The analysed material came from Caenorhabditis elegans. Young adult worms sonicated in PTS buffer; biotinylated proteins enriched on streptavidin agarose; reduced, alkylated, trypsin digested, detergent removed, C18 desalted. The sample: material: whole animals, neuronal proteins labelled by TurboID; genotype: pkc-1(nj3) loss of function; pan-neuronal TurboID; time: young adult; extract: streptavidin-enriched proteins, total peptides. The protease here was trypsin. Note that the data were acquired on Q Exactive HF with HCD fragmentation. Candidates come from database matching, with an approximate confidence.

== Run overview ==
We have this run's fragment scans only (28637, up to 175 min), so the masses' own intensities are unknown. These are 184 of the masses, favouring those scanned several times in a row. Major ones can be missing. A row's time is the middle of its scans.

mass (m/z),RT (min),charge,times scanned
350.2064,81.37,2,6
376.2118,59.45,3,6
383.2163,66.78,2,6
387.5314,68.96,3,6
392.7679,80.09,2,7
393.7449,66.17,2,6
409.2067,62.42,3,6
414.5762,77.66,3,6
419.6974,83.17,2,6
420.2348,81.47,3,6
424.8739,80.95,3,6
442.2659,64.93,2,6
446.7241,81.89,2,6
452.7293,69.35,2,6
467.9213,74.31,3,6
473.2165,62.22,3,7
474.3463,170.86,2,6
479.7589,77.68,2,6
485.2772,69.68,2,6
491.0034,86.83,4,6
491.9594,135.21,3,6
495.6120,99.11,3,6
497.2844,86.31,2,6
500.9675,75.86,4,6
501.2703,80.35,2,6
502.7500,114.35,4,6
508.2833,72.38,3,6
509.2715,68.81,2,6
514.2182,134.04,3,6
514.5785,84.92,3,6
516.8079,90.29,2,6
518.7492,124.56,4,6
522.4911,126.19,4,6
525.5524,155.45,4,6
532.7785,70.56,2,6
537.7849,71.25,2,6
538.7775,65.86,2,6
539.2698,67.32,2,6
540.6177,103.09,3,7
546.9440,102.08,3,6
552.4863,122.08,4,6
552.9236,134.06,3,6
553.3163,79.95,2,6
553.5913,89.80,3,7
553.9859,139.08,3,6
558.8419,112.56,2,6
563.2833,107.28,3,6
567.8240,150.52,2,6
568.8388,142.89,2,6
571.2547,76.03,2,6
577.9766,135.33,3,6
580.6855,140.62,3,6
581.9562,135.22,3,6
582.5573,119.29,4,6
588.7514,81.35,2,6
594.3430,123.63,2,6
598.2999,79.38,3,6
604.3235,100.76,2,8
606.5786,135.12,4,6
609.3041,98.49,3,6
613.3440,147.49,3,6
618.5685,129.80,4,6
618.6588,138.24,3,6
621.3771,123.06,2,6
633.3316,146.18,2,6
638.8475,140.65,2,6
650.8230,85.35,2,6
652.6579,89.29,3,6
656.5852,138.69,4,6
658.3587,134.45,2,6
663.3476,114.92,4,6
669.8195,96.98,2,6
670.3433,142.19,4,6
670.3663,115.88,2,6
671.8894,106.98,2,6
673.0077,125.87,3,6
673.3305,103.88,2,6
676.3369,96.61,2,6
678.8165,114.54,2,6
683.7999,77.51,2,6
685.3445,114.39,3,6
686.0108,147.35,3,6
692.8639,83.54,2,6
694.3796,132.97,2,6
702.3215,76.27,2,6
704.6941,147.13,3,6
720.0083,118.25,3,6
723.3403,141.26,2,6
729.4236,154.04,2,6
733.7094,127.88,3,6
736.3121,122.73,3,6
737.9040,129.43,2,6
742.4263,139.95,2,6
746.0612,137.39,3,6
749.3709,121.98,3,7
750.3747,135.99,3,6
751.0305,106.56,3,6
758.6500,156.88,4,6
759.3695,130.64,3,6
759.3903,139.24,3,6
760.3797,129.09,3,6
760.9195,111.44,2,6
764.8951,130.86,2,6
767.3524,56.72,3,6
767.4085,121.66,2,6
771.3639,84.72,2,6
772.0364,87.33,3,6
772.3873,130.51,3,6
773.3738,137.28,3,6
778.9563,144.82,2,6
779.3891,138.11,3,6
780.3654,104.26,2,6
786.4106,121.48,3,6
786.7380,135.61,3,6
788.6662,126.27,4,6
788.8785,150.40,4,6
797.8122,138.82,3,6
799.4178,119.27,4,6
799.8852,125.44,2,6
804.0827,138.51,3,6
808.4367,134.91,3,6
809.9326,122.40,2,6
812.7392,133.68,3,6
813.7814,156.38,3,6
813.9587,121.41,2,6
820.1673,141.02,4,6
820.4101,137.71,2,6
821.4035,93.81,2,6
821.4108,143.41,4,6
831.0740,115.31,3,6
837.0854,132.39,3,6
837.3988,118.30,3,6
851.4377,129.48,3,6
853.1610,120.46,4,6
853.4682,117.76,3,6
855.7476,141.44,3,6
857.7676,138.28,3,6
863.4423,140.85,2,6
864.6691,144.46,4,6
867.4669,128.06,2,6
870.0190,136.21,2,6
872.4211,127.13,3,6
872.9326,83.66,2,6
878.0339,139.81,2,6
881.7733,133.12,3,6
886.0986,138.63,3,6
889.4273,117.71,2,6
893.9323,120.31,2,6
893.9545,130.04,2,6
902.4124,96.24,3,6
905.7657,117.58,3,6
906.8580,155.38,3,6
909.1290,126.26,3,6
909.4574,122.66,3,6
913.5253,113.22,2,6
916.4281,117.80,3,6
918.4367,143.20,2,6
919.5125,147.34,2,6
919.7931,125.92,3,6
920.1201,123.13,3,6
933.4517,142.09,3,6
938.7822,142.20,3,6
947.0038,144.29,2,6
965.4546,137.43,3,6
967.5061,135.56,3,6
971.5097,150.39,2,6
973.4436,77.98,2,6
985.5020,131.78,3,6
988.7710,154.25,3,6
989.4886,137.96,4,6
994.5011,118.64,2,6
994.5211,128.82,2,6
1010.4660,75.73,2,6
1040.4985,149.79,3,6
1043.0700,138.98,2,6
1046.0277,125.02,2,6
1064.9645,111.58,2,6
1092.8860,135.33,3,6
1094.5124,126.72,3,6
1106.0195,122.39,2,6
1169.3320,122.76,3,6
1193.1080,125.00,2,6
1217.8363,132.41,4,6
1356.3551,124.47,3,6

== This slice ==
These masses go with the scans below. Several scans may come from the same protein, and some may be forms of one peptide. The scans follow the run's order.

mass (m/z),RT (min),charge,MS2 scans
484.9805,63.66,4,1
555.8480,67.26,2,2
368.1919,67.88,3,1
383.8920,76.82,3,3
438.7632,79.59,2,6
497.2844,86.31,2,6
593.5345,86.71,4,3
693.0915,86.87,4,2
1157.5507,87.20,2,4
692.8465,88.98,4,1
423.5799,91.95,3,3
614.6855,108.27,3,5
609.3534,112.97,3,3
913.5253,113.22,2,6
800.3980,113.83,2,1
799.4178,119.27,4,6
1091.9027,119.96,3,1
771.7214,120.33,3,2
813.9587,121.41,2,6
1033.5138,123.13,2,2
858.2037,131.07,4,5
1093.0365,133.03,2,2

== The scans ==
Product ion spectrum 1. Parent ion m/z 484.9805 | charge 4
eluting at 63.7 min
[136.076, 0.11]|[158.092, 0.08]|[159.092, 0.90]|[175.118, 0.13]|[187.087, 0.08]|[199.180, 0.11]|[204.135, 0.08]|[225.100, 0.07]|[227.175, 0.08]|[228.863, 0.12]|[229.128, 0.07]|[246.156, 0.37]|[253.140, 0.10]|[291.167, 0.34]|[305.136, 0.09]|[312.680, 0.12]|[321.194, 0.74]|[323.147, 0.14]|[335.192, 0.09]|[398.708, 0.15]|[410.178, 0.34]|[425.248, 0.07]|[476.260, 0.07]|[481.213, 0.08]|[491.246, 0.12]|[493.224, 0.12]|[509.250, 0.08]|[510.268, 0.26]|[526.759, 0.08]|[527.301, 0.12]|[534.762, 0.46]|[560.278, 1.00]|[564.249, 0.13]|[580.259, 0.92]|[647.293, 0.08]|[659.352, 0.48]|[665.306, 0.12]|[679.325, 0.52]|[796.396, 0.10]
ID: no peptide assigned

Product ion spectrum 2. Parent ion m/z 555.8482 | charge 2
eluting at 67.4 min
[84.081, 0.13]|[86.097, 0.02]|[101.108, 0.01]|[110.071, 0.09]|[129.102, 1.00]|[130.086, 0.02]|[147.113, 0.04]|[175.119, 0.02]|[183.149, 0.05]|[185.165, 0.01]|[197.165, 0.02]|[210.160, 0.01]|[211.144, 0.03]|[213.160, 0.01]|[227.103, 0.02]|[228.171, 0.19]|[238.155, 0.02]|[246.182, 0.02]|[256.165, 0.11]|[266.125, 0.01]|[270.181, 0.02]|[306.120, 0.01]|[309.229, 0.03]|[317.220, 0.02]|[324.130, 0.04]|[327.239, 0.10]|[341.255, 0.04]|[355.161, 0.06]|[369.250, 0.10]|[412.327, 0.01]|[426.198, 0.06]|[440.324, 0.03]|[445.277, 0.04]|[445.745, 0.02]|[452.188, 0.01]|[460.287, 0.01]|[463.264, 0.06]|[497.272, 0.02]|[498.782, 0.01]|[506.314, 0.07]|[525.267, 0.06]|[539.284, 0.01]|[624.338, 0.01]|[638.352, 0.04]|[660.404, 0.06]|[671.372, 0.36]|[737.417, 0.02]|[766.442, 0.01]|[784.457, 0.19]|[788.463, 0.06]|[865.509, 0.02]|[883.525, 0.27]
ID: VKVLPEQAVK - near certain
From: Propionyl-CoA carboxylase alpha chain, mitochondrial (pcca-1, Q19842)
Fragment ions:
- 84.081: K-NH3 immonium
- 86.097: L/I immonium
- 101.108: K immonium
- 129.102: y1-H2O
- 130.086: y1-NH3
- 147.113: y1
- 210.160: b2-H2O
- 211.144: b2-NH3
- 228.171: b2
- 246.182: y2
- 309.229: b3-H2O
- 317.220: y3
- 327.239: b3
- 341.255: internal KVL
- 355.161: internal PEQ
- 412.327: a4
- 426.198: internal PEQA
- 440.324: b4
- 445.277: y4
- 506.314: y9^2
- 525.267: internal PEQAV
- 671.372: y6
- 766.442: y7-H2O
- 784.457: y7
- 865.509: b8
- 883.525: y8
Probable co-eluting peptide: DAHQSLLATR/2 at m/z 556.30, with y1 175.119, b3 324.130, b4 452.188, y4 460.287, y6 660.404, y7 788.463

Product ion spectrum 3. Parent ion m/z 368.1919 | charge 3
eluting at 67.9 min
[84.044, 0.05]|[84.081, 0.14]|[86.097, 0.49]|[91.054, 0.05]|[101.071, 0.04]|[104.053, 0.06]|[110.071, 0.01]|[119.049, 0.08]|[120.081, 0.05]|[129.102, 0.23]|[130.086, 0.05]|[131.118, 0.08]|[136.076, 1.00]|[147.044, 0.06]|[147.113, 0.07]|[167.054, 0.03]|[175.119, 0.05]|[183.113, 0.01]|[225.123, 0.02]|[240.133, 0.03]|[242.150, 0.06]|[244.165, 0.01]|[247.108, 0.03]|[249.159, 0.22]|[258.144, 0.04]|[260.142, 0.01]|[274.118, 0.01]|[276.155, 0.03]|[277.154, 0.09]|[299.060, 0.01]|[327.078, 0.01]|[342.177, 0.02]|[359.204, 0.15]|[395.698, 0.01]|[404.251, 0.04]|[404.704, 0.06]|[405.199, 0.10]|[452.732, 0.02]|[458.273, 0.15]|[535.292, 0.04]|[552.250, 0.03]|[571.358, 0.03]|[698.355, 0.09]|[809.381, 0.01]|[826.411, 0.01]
ID: YLQYMKEK - near certain
From: Propionyl-CoA carboxylase alpha chain, mitochondrial (pcca-1, Q19842)
Fragment ions:
- 84.044: E-H2O immonium
- 84.081: K-NH3 immonium
- 86.097: L/I immonium
- 101.071: Q immonium
- 104.053: M immonium
- 129.102: y1-H2O
- 130.086: y1-NH3
- 136.076: Y immonium
- 147.113: y1
- 242.150: internal LQ
- 249.159: a2
- 258.144: y2-H2O
- 260.142: internal MK
- 276.155: y2
- 277.154: b2
- 404.251: y3
- 404.704: y6-H2O^2
- 535.292: y4
- 552.250: internal YMKE
- 698.355: y5
- 809.381: y6-NH3
- 826.411: y6

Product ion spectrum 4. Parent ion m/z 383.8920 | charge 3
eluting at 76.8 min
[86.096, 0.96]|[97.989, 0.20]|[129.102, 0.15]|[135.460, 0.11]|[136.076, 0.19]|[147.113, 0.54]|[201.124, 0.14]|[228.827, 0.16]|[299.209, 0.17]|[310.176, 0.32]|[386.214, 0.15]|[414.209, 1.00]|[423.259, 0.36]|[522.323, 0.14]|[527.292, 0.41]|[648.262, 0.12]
ID: RAGEITVLYK - near certain
From: Propionyl-CoA carboxylase alpha chain, mitochondrial (pcca-1, Q19842)
Fragment ions:
- 86.096: L/I immonium
- 129.102: y1-H2O
- 136.076: Y immonium
- 147.113: y1
- 201.124: internal TV
- 310.176: y2
- 386.214: a4
- 414.209: b4
- 423.259: y3
- 522.323: y4
- 527.292: b5

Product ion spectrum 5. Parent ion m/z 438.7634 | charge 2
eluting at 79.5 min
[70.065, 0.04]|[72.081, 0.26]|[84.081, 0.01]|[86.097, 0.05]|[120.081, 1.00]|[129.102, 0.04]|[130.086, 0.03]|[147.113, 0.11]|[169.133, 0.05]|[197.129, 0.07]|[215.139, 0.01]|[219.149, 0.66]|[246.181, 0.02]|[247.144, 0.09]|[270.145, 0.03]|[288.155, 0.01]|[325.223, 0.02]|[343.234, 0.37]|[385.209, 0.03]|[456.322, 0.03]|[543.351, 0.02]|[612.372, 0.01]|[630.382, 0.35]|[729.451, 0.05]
ID: FVSSLPVK - near certain
From: Propionyl-CoA carboxylase alpha chain, mitochondrial (pcca-1, Q19842)
Fragment ions:
- 70.065: P immonium
- 72.081: V immonium
- 84.081: K-NH3 immonium
- 86.097: L/I immonium
- 120.081: F immonium
- 129.102: y1-H2O
- 130.086: y1-NH3
- 147.113: y1
- 169.133: internal PV-CO
- 197.129: internal PV
- 219.149: a2
- 246.181: y2
- 247.144: b2
- 270.145: internal SSL-H2O
- 288.155: internal SSL
- 325.223: y3-H2O
- 343.234: y3
- 385.209: internal SSLP
- 456.322: y4
- 543.351: y5
- 612.372: y6-H2O
- 630.382: y6
- 729.451: y7

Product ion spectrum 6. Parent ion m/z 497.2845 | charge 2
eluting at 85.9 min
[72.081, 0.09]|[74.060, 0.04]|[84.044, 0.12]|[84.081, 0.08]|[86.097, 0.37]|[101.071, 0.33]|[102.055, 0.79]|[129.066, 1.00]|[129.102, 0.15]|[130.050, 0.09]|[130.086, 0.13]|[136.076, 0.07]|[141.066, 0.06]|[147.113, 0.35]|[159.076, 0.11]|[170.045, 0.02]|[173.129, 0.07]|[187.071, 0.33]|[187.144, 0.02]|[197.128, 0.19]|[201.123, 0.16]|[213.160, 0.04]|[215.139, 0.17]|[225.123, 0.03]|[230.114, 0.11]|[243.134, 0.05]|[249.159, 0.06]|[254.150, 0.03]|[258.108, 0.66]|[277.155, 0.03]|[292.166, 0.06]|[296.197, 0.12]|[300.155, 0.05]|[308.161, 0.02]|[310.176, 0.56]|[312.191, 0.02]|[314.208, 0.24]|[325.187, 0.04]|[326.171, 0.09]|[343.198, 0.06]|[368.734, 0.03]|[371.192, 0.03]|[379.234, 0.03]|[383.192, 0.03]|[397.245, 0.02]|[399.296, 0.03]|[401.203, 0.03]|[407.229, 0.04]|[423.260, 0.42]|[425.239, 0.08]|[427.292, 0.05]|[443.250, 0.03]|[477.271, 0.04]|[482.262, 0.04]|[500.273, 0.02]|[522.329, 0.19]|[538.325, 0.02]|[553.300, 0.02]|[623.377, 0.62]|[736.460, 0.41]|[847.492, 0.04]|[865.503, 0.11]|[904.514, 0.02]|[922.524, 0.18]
Relative to scan 4, the neutral mass is about 156.10 Da lighter. Shared peaks include scan 4's y1, y2, y3 and y4. Shifted by that mass: that scan's b4 to 258.108 (b3 here), b5 to 371.192 (b4 here).
ID: AGEITVLYK - near certain
From: Propionyl-CoA carboxylase alpha chain, mitochondrial (pcca-1, Q19842)
Fragment ions:
- 72.081: V immonium
- 74.060: T immonium
- 84.044: E-H2O immonium
- 84.081: K-NH3 immonium
- 86.097: L/I immonium
- 101.071: a2
- 102.055: E immonium
- 129.066: b2
- 129.102: y1-H2O
- 130.086: y1-NH3
- 136.076: Y immonium
- 147.113: y1
- 159.076: internal GE-CO
- 173.129: internal TV-CO
- 187.071: internal GE
- 187.144: internal IT-CO
- 197.128: internal IT-H2O
- 201.123: internal TV
- 213.160: internal VL
- 215.139: internal IT
- 225.123: internal EI-H2O
- 230.114: a3
- 243.134: internal EI
- 249.159: internal LY-CO
- 258.108: b3
- 277.155: internal LY
- 292.166: y2-H2O
- 296.197: internal ITV-H2O
- 300.155: internal GEI
- 310.176: y2
- 312.191: y5^2
- 314.208: internal ITV
- 343.198: a4
- 368.734: y6^2
- 371.192: b4
- 401.203: internal GEIT
- 423.260: y3
- 427.292: internal ITVL
- 443.250: internal EITV
- 477.271: internal TVLY
- 522.329: y4
- 553.300: b6-H2O
- 623.377: y5
- 736.460: y6
- 847.492: y7-H2O
- 865.503: y7
- 904.514: y8-H2O
- 922.524: y8

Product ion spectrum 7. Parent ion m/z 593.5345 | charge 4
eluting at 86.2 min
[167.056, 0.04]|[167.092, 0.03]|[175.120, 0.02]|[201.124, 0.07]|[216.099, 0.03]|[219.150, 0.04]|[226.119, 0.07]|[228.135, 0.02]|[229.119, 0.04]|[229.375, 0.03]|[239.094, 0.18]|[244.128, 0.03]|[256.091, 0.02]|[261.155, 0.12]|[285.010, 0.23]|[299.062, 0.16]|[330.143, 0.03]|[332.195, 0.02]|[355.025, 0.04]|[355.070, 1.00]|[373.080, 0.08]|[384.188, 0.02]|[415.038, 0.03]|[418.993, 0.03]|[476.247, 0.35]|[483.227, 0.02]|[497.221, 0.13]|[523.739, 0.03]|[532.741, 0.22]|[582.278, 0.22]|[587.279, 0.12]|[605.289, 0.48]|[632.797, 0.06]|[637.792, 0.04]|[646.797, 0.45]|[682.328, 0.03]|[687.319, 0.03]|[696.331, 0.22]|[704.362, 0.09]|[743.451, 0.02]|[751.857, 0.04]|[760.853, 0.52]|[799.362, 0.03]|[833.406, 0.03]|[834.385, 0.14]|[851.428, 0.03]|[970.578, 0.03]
ID: EGERPTEH(cam)AVEVEFVEGSANK - toss-up
From: Propionyl-CoA carboxylase alpha chain, mitochondrial (pcca-1, Q19842), if the peptide is right
Fragment ions:
- 201.124: internal VE-CO
- 216.099: internal GSA
- 229.119: internal VE
- 244.128: y2-NH3
- 261.155: y2
- 330.143: internal GSAN
- 332.195: y3
- 476.247: y5
- 497.221: b8^2
- 523.739: b9-H2O^2
- 532.741: b9^2
- 582.278: b10^2
- 587.279: y6-H2O
- 605.289: y6
- 637.792: b11-H2O^2
- 646.797: b11^2
- 696.331: b12^2
- 704.362: y7
- 751.857: b13-H2O^2
- 760.853: b13^2
- 799.362: b7
- 833.406: y8-H2O
- 834.385: b14^2
- 851.428: y8

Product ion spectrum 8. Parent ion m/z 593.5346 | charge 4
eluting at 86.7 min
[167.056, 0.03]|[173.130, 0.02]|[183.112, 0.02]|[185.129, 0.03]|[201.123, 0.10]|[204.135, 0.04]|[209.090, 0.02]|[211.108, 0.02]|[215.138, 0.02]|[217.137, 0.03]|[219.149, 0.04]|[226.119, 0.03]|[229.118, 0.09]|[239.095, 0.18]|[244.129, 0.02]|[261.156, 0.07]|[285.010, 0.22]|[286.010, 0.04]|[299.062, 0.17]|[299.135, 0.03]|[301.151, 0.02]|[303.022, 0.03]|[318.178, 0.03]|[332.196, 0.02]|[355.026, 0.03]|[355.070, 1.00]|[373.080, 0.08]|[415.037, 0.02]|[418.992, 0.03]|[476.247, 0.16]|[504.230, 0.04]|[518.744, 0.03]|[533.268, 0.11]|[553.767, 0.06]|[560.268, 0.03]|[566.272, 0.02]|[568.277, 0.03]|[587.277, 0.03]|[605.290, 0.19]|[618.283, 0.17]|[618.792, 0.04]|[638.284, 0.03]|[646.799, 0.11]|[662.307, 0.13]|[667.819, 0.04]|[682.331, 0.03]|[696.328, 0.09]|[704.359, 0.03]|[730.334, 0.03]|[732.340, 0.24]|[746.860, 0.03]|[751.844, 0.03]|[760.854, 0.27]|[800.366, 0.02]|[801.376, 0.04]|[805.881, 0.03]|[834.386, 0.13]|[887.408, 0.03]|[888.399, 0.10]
ID: none found

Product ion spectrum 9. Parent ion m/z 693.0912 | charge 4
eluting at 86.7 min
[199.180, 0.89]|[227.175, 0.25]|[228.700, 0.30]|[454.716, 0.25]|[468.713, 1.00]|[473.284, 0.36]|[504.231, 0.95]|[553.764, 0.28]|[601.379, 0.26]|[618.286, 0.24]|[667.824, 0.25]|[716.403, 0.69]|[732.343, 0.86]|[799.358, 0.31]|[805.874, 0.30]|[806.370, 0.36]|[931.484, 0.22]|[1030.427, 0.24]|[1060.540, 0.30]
ID: EGERPTEHAVEVEFVEGSAN(deam)KAQVR - near certain
From: Propionyl-CoA carboxylase alpha chain, mitochondrial (pcca-1, Q19842)
Fragment ions:
- 468.713: b8^2
- 473.284: y4
- 504.231: b9^2
- 553.764: b10^2
- 601.379: y5
- 618.286: b11^2
- 667.824: b12^2
- 716.403: y6
- 732.343: b13^2
- 799.358: b7
- 805.874: b14^2
- 806.370: b14^2 iso1
- 931.484: y9
- 1060.540: y10

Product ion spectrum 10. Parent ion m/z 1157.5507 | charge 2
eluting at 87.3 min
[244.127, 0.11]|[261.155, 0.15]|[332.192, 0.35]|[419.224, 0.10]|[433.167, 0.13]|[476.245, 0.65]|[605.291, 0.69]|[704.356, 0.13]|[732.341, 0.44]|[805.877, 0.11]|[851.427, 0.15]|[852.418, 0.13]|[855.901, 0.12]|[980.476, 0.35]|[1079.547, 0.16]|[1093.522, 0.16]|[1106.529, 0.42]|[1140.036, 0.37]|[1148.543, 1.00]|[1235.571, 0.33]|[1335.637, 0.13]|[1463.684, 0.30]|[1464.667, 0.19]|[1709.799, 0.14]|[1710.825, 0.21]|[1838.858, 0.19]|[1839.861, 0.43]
Relative to scan 9, the neutral mass is about 455.25 Da lighter. The peaks in common include that scan's b13^2 and b14^2. Shifted by that mass: that scan's y6 to 261.155 (y2 here), y9 to 476.245 (y5 here), y10 to 605.291 (y6 here).
ID: EGERPTEHAVEVEFVEGSANK - near certain
From: Propionyl-CoA carboxylase alpha chain, mitochondrial (pcca-1, Q19842)
Fragment ions:
- 244.127: y2-NH3
- 261.155: y2
- 332.192: y3
- 419.224: y4
- 476.245: y5
- 605.291: y6
- 704.356: y7
- 732.341: b13^2
- 805.877: b14^2
- 851.427: y8
- 980.476: y9
- 1079.547: y10
- 1106.529: b10
- 1148.543: precursor-H2O^2
- 1235.571: b11
- 1463.684: b13
- 1709.799: b15
- 1838.858: b16

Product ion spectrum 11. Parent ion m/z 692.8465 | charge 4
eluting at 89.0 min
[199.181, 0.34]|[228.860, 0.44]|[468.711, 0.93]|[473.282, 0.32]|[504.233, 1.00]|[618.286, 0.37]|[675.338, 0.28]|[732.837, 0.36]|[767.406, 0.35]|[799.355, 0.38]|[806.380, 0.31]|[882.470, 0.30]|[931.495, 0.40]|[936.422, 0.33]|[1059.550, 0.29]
Against scan 9, the neutral mass is about 0.98 Da lighter. The peaks in common include that scan's b7, b8^2, b9^2, b11^2 and y4. Moved by the same mass: that scan's y10 to 1059.550.
ID: EGERPTEHAVEVEFVEGSANKAQVR - very likely
From: Propionyl-CoA carboxylase alpha chain, mitochondrial (pcca-1, Q19842)
Fragment ions:
- 468.711: b8^2
- 473.282: y4
- 504.233: b9^2
- 618.286: b11^2
- 767.406: y14^2
- 799.355: b7
- 936.422: b8
- 1059.550: y10

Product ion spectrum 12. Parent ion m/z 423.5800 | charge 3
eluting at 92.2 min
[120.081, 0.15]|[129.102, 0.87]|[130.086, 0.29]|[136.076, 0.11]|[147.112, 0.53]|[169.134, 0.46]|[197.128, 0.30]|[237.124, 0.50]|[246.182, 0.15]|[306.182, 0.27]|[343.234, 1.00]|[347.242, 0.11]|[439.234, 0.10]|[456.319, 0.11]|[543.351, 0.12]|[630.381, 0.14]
Against scan 5, the neutral mass is about 392.21 Da heavier. Recurring here: scan 5's y1, y2, y3, y4, y5 and y6.
ID: TYKFVSSLPVK - near certain
From: Propionyl-CoA carboxylase alpha chain, mitochondrial (pcca-1, Q19842)
Fragment ions:
- 120.081: F immonium
- 129.102: y1-H2O
- 130.086: y1-NH3
- 136.076: Y immonium
- 147.112: y1
- 169.134: internal PV-CO
- 197.128: internal PV
- 237.124: a2
- 246.182: y2
- 343.234: y3
- 439.234: internal YKF
- 456.319: y4
- 543.351: y5
- 630.381: y6

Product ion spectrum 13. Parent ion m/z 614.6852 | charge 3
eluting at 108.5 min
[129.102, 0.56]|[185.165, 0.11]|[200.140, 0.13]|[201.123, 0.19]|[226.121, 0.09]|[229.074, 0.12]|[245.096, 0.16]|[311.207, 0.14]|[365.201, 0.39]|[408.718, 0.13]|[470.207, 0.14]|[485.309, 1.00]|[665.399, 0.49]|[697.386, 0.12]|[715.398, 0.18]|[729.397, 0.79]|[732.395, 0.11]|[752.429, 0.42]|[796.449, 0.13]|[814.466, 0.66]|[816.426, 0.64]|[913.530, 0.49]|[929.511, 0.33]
ID: AKVDLSTVVLSPM(ox)PGAIK - very likely
From: Propionyl-CoA carboxylase alpha chain, mitochondrial (pcca-1, Q19842)
Fragment ions:
- 129.102: y1-H2O
- 200.140: b2
- 201.123: internal LS
- 226.121: internal PGA
- 245.096: internal PM(ox)
- 365.201: y7^2
- 408.718: y8^2
- 470.207: internal PM(ox)PGA
- 485.309: y5
- 665.399: y7-CH4SO
- 697.386: b7-H2O
- 715.398: b7
- 729.397: y7
- 752.429: y8-CH4SO
- 796.449: b8-H2O
- 814.466: b8
- 816.426: y8
- 913.530: b9
- 929.511: y9

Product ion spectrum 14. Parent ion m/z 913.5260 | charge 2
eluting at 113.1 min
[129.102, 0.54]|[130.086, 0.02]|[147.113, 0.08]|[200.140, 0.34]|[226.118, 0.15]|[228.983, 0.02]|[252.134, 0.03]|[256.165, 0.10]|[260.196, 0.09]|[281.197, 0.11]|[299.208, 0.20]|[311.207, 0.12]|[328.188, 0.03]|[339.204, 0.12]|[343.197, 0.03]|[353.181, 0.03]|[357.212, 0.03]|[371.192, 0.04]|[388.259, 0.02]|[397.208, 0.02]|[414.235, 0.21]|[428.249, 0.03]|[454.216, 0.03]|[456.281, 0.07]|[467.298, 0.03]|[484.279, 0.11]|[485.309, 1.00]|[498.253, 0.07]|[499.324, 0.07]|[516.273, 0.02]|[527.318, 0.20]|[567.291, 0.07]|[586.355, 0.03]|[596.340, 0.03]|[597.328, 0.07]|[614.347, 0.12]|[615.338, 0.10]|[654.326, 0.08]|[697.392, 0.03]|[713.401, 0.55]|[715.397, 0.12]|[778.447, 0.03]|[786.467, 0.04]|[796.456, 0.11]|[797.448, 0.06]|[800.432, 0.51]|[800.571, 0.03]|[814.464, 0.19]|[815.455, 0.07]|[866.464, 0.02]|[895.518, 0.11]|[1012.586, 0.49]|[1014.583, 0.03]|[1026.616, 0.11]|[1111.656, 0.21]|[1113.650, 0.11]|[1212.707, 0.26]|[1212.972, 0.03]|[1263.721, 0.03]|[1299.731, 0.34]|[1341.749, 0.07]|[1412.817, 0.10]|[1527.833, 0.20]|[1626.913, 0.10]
Against scan 13, the neutral mass is about 16.00 Da lighter. The peaks in common include scan 13's b2, b7, b8 and y5. Moved by the same mass: scan 13's y7 to 713.401, y8 to 800.432.
ID: AKVDLSTVVLSPMPGAIK - near certain
From: Propionyl-CoA carboxylase alpha chain, mitochondrial (pcca-1, Q19842)
Fragment ions:
- 129.102: y1-H2O
- 130.086: y1-NH3
- 147.113: y1
- 200.140: b2
- 226.118: internal PGA
- 260.196: y2
- 281.197: b3-H2O
- 299.208: b3
- 328.188: internal VDL
- 339.204: internal PGAI
- 343.197: internal KVD
- 388.259: y4
- 397.208: b4-NH3
- 414.235: b4
- 456.281: internal KVDL
- 485.309: y5
- 499.324: a5
- 527.318: b5
- 586.355: a6
- 596.340: b6-H2O
- 597.328: b6-NH3
- 614.347: b6
- 697.392: b7-H2O
- 713.401: y7
- 715.397: b7
- 786.467: a8
- 796.456: b8-H2O
- 797.448: b8-NH3
- 800.432: y8
- 814.464: b8
- 895.518: b9-H2O
- 1012.586: y10
- 1026.616: b10
- 1111.656: y11
- 1113.650: b11
- 1212.707: y12
- 1299.731: y13
- 1341.749: b13
- 1412.817: y14
- 1527.833: y15
- 1626.913: y16

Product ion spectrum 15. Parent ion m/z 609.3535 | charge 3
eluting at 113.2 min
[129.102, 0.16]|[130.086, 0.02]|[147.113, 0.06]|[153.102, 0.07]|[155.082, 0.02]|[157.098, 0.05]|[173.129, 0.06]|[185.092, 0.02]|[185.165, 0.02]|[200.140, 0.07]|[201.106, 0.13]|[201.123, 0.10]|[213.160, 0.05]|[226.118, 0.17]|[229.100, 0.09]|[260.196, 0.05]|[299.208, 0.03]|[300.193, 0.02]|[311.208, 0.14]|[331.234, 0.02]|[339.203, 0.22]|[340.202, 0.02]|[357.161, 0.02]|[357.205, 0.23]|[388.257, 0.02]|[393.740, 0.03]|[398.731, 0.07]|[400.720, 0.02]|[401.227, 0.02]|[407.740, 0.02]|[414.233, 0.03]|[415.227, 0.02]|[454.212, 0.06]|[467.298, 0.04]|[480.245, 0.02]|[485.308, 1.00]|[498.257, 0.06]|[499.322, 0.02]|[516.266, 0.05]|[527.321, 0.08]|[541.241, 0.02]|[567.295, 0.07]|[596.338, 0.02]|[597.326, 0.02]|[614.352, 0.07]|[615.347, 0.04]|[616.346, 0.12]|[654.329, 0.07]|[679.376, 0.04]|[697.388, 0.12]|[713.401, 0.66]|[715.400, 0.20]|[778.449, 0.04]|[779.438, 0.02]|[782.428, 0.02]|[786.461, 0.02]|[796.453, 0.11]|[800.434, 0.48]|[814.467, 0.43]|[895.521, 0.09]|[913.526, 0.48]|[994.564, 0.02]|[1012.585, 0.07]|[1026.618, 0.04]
Same neutral mass as scan 14, at another charge and at about the same time. Shared peaks include that scan's b10, y1, y2, y4, y5, y7, y8 and y10.
ID: AKVDLSTVVLSPMPGAIK - near certain
From: Propionyl-CoA carboxylase alpha chain, mitochondrial (pcca-1, Q19842)
Fragment ions:
- 129.102: y1-H2O
- 130.086: y1-NH3
- 147.113: y1
- 155.082: internal PG
- 157.098: internal SP-CO
- 173.129: internal LS-CO
- 185.092: internal SP
- 185.165: internal VL-CO
- 200.140: b2
- 201.106: internal PM-CO
- 201.123: internal LS
- 213.160: internal VL
- 226.118: internal PGA
- 229.100: internal PM
- 260.196: y2
- 299.208: b3
- 300.193: internal TVV
- 331.234: y3
- 339.203: internal PGAI
- 357.161: internal MPGA
- 357.205: y7^2
- 388.257: y4
- 398.731: b8-H2O^2
- 400.720: y8^2
- 407.740: b8^2
- 414.233: b4
- 454.212: internal PMPGA
- 485.308: y5
- 499.322: a5
- 527.321: b5
- 567.295: internal PMPGAI
- 596.338: b6-H2O
- 597.326: b6-NH3
- 614.352: b6
- 616.346: y6
- 697.388: b7-H2O
- 713.401: y7
- 715.400: b7
- 782.428: y8-H2O
- 796.453: b8-H2O
- 800.434: y8
- 814.467: b8
- 895.521: b9-H2O
- 913.526: b9
- 994.564: y10-H2O
- 1012.585: y10
- 1026.618: b10

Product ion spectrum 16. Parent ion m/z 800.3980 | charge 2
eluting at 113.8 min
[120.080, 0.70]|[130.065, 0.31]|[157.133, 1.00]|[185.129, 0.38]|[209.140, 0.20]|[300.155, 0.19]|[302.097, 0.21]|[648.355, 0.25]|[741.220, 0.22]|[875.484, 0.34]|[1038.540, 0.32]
ID: LADDFYNLSTAELK - very likely
From: UBX domain-containing protein 6 (ubxn-6, Q8WTJ4)
Fragment ions:
- 120.080: F immonium
- 157.133: a2
- 185.129: b2
- 300.155: b3
- 302.097: internal ADD
- 648.355: y6
- 875.484: y8
- 1038.540: y9

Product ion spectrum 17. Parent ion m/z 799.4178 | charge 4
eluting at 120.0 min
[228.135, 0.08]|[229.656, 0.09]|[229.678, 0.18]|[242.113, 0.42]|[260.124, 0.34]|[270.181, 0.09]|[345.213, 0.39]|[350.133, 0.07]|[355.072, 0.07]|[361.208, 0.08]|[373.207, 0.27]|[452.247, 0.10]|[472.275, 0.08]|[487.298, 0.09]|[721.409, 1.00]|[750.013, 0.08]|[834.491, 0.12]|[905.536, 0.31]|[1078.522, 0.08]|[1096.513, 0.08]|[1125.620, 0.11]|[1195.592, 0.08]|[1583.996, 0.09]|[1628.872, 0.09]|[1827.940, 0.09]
ID: TTGIVLDTGDGVTHTVPIYEGYALPHAIQR - very likely
From: Actin (act-5, O45815)
Fragment ions:
- 242.113: b3-H2O
- 260.124: b3
- 270.181: internal GIV
- 345.213: a4
- 350.133: internal YEG
- 361.208: y6^2
- 373.207: b4
- 472.275: b5
- 487.298: y4
- 721.409: y6
- 834.491: y7
- 905.536: y8
- 1125.620: y10

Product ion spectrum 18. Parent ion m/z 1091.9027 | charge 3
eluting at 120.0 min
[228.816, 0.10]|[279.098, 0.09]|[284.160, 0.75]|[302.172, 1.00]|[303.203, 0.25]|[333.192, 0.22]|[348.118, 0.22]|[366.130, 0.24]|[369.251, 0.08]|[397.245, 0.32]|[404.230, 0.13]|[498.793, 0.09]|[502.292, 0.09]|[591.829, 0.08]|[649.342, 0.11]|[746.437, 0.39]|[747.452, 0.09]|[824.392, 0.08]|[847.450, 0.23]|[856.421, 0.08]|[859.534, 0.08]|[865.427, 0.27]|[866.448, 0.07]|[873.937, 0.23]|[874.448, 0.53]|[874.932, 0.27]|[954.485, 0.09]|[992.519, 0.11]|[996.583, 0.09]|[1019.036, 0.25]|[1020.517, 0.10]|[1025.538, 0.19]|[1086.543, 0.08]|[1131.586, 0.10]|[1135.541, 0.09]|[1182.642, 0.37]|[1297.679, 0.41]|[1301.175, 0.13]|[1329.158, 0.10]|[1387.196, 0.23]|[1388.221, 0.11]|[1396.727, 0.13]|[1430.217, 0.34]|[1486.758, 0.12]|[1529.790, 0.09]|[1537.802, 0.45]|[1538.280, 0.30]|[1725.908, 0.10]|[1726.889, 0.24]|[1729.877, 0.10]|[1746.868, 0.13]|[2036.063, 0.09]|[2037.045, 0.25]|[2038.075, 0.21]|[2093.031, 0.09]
ID: TVTISGDLNLSHPVNSIEVDGEHITTQIVGK - very likely
From: Propionyl-CoA carboxylase alpha chain, mitochondrial (pcca-1, Q19842)
Fragment ions:
- 284.160: b3-H2O
- 302.172: b3
- 303.203: y3
- 397.245: b4-H2O
- 498.793: y9^2
- 502.292: b5
- 591.829: y11^2
- 649.342: y12^2
- 746.437: y7
- 859.534: y8
- 866.448: b17-NH3^2
- 996.583: y9
- 1182.642: y11
- 1297.679: y12
- 1396.727: y13
- 1430.217: y27^2
- 1486.758: y28^2
- 1725.908: y16
- 2036.063: y19

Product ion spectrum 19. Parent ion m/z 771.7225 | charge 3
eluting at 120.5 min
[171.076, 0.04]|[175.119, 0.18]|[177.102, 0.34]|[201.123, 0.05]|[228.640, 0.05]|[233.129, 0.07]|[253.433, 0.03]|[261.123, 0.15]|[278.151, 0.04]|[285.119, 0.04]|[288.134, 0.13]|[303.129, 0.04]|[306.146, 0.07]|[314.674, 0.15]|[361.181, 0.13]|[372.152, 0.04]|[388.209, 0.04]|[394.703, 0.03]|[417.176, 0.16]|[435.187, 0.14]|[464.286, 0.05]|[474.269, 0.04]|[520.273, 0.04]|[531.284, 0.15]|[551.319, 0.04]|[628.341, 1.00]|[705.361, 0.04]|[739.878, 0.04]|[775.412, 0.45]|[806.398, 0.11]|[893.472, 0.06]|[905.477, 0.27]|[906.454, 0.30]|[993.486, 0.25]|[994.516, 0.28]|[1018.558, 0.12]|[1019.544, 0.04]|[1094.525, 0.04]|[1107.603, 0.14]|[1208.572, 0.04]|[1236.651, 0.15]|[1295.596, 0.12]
ID: KDLYANTVLSGGTSMFPGIADR - near certain
From: Actin (act-5, O45815)
Fragment ions:
- 175.119: y1
- 201.123: internal TV
- 303.129: internal SGGT
- 314.674: y6^2
- 361.181: y3
- 388.209: y7^2
- 394.703: b7-H2O^2
- 474.269: y4
- 520.273: b4
- 531.284: y5
- 628.341: y6
- 705.361: b6
- 775.412: y7
- 806.398: b7
- 905.477: b8
- 906.454: y8
- 993.486: y9
- 1018.558: b9
- 1094.525: y10
- 1208.572: y12
- 1295.596: y13

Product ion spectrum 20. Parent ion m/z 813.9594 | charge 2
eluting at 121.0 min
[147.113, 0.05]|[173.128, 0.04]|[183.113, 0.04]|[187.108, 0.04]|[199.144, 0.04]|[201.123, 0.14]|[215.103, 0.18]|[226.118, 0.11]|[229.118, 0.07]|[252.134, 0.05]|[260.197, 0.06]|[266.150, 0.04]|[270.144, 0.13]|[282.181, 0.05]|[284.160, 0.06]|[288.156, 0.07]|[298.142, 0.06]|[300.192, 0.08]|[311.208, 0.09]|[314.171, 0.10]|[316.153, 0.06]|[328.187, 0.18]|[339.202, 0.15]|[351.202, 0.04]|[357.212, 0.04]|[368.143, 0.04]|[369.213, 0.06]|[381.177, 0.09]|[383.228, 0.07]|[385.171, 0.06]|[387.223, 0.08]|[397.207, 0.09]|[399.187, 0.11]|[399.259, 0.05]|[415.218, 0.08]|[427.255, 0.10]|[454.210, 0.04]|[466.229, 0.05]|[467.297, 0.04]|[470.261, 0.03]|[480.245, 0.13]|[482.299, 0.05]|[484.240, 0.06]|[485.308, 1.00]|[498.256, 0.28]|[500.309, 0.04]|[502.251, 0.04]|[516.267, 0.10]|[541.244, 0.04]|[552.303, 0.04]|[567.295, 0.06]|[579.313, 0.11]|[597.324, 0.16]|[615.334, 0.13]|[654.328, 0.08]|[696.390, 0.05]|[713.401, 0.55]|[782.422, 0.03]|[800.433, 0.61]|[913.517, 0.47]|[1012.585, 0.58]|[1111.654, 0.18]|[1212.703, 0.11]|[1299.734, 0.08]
Compared with scan 14, this peptide measures about 199.13 Da lighter. Shared peaks include scan 14's y2, y5, y7, y8, y10, y11, y12 and y13. Moved by the same mass: scan 14's b4 to 215.103 (b2 here), b5 to 328.187 (b3 here), b6 to 415.218 (b4 here), b7 to 516.267 (b5 here), b8 to 615.334 (b6 here).
ID: VDLSTVVLSPMPGAIK - near certain
From: Propionyl-CoA carboxylase alpha chain, mitochondrial (pcca-1, Q19842)
Fragment ions:
- 147.113: y1
- 173.128: internal LS-CO
- 183.113: internal LS-H2O
- 187.108: a2
- 199.144: internal VV
- 201.123: internal LS
- 215.103: b2
- 226.118: internal PGA
- 229.118: internal DL
- 260.197: y2
- 270.144: internal STV-H2O
- 288.156: internal STV
- 298.142: internal DLS-H2O
- 300.192: a3
- 316.153: internal DLS
- 328.187: b3
- 339.202: internal PGAI
- 387.223: a4
- 397.207: b4-H2O
- 399.259: internal VVLS
- 415.218: b4
- 454.210: internal PMPGA
- 485.308: y5
- 498.256: b5-H2O
- 516.267: b5
- 567.295: internal PMPGAI
- 597.324: b6-H2O
- 615.334: b6
- 696.390: b7-H2O
- 713.401: y7
- 782.422: y8-H2O
- 800.433: y8
- 913.517: y9
- 1012.585: y10
- 1111.654: y11
- 1212.703: y12
- 1299.734: y13

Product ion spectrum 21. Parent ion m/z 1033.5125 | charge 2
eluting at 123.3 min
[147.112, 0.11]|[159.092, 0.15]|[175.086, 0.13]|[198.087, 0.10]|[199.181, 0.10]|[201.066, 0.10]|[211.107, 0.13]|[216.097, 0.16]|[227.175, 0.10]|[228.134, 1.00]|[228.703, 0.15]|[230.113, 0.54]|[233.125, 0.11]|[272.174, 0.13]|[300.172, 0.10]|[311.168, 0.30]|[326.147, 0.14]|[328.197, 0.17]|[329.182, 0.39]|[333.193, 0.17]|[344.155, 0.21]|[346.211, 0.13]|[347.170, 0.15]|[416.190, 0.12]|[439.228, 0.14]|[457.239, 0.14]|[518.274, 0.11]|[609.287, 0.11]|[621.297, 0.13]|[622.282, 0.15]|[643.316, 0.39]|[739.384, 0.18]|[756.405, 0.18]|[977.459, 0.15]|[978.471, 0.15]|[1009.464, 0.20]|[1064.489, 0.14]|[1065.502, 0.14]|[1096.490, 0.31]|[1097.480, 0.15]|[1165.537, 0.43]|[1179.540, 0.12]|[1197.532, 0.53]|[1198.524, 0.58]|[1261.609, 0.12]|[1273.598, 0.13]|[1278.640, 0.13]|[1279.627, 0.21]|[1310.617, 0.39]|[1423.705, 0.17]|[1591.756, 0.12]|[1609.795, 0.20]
ID: unidentified

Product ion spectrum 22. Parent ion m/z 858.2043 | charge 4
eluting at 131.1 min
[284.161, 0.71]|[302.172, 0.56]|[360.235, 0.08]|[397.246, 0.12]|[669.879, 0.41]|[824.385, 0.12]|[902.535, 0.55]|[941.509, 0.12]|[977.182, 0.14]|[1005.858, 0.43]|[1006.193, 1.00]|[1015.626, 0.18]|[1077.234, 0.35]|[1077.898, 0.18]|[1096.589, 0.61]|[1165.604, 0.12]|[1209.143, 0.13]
Compared with scan 18, the neutral mass is about 156.10 Da heavier. Shared peaks include that scan's b3. Shifted by that mass, divided by the ion's charge: that scan's y7 to 902.535 (y8 here), y8 to 1015.626 (y9 here), y11^2 to 669.879 (y12^2 here).
ID: TVTISGDLNLSHPVNSIEVDGEHITTQIVGKR - very likely
From: Propionyl-CoA carboxylase alpha chain, mitochondrial (pcca-1, Q19842)
Fragment ions:
- 284.161: b3-H2O
- 302.172: b3
- 360.235: y3
- 397.246: b4-H2O
- 669.879: y12^2
- 902.535: y8
- 941.509: y17^2
- 1005.858: y28^3
- 1006.193: y28^3 iso1
- 1015.626: y9
- 1077.234: y30^3
- 1096.589: y20^2

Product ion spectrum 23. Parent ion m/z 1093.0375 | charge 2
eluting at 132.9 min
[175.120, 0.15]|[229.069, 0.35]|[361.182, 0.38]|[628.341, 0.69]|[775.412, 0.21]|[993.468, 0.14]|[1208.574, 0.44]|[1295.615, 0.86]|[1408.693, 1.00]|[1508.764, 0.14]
Relative to scan 19, the neutral mass is about 128.09 Da lighter. Recurring here: that scan's y1, y3, y6, y7, y12 and y13.
ID: DLYANTVLSGGTSMFPGIADR - very likely
From: Actin (act-5, O45815)
Fragment ions:
- 175.120: y1
- 361.182: y3
- 628.341: y6
- 775.412: y7
- 1208.574: y12
- 1295.615: y13
- 1408.693: y14

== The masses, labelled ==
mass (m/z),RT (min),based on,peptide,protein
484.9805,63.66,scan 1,unknown,-
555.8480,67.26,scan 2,VKVLPEQAVK,pcca-1
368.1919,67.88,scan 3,YLQYMKEK,pcca-1
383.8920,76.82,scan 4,RAGEITVLYK,pcca-1
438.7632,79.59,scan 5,FVSSLPVK,pcca-1
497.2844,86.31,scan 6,AGEITVLYK,pcca-1
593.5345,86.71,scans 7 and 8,EGERPTEH(cam)AVEVEFVEGSANK (uncertain),"pcca-1, if the peptide is right"
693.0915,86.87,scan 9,EGERPTEHAVEVEFVEGSAN(deam)KAQVR,pcca-1
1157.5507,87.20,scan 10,EGERPTEHAVEVEFVEGSANK,pcca-1
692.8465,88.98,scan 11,EGERPTEHAVEVEFVEGSANKAQVR,pcca-1
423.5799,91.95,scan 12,TYKFVSSLPVK,pcca-1
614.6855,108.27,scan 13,AKVDLSTVVLSPM(ox)PGAIK,pcca-1
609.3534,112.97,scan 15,AKVDLSTVVLSPMPGAIK,pcca-1
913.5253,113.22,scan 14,AKVDLSTVVLSPMPGAIK,pcca-1
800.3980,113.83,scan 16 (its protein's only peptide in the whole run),LADDFYNLSTAELK,ubxn-6 (rests on one peptide)
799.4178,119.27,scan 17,TTGIVLDTGDGVTHTVPIYEGYALPHAIQR,act-5
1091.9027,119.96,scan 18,TVTISGDLNLSHPVNSIEVDGEHITTQIVGK,pcca-1
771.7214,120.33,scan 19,KDLYANTVLSGGTSMFPGIADR,act-5
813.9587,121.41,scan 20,VDLSTVVLSPMPGAIK,pcca-1
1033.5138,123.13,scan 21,unknown,-
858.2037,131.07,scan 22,TVTISGDLNLSHPVNSIEVDGEHITTQIVGKR,pcca-1
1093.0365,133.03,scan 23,DLYANTVLSGGTSMFPGIADR,act-5

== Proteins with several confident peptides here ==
- Scans 2, 3, 4, 5, 6, 9, 10, 11, 12, 13, 14, 15, 18, 20 and 22: 12 peptides of Propionyl-CoA carboxylase alpha chain, mitochondrial (pcca-1, Q19842). These scans cover residues 546-581, 586-626 and 632-667 of its 724 residues. Scan 7 may belong here too.
- Scans 17, 19 and 23: 3 peptides of Actin (act-5, O45815). These scans cover residues 148-177 and 291-312 of its 375 residues.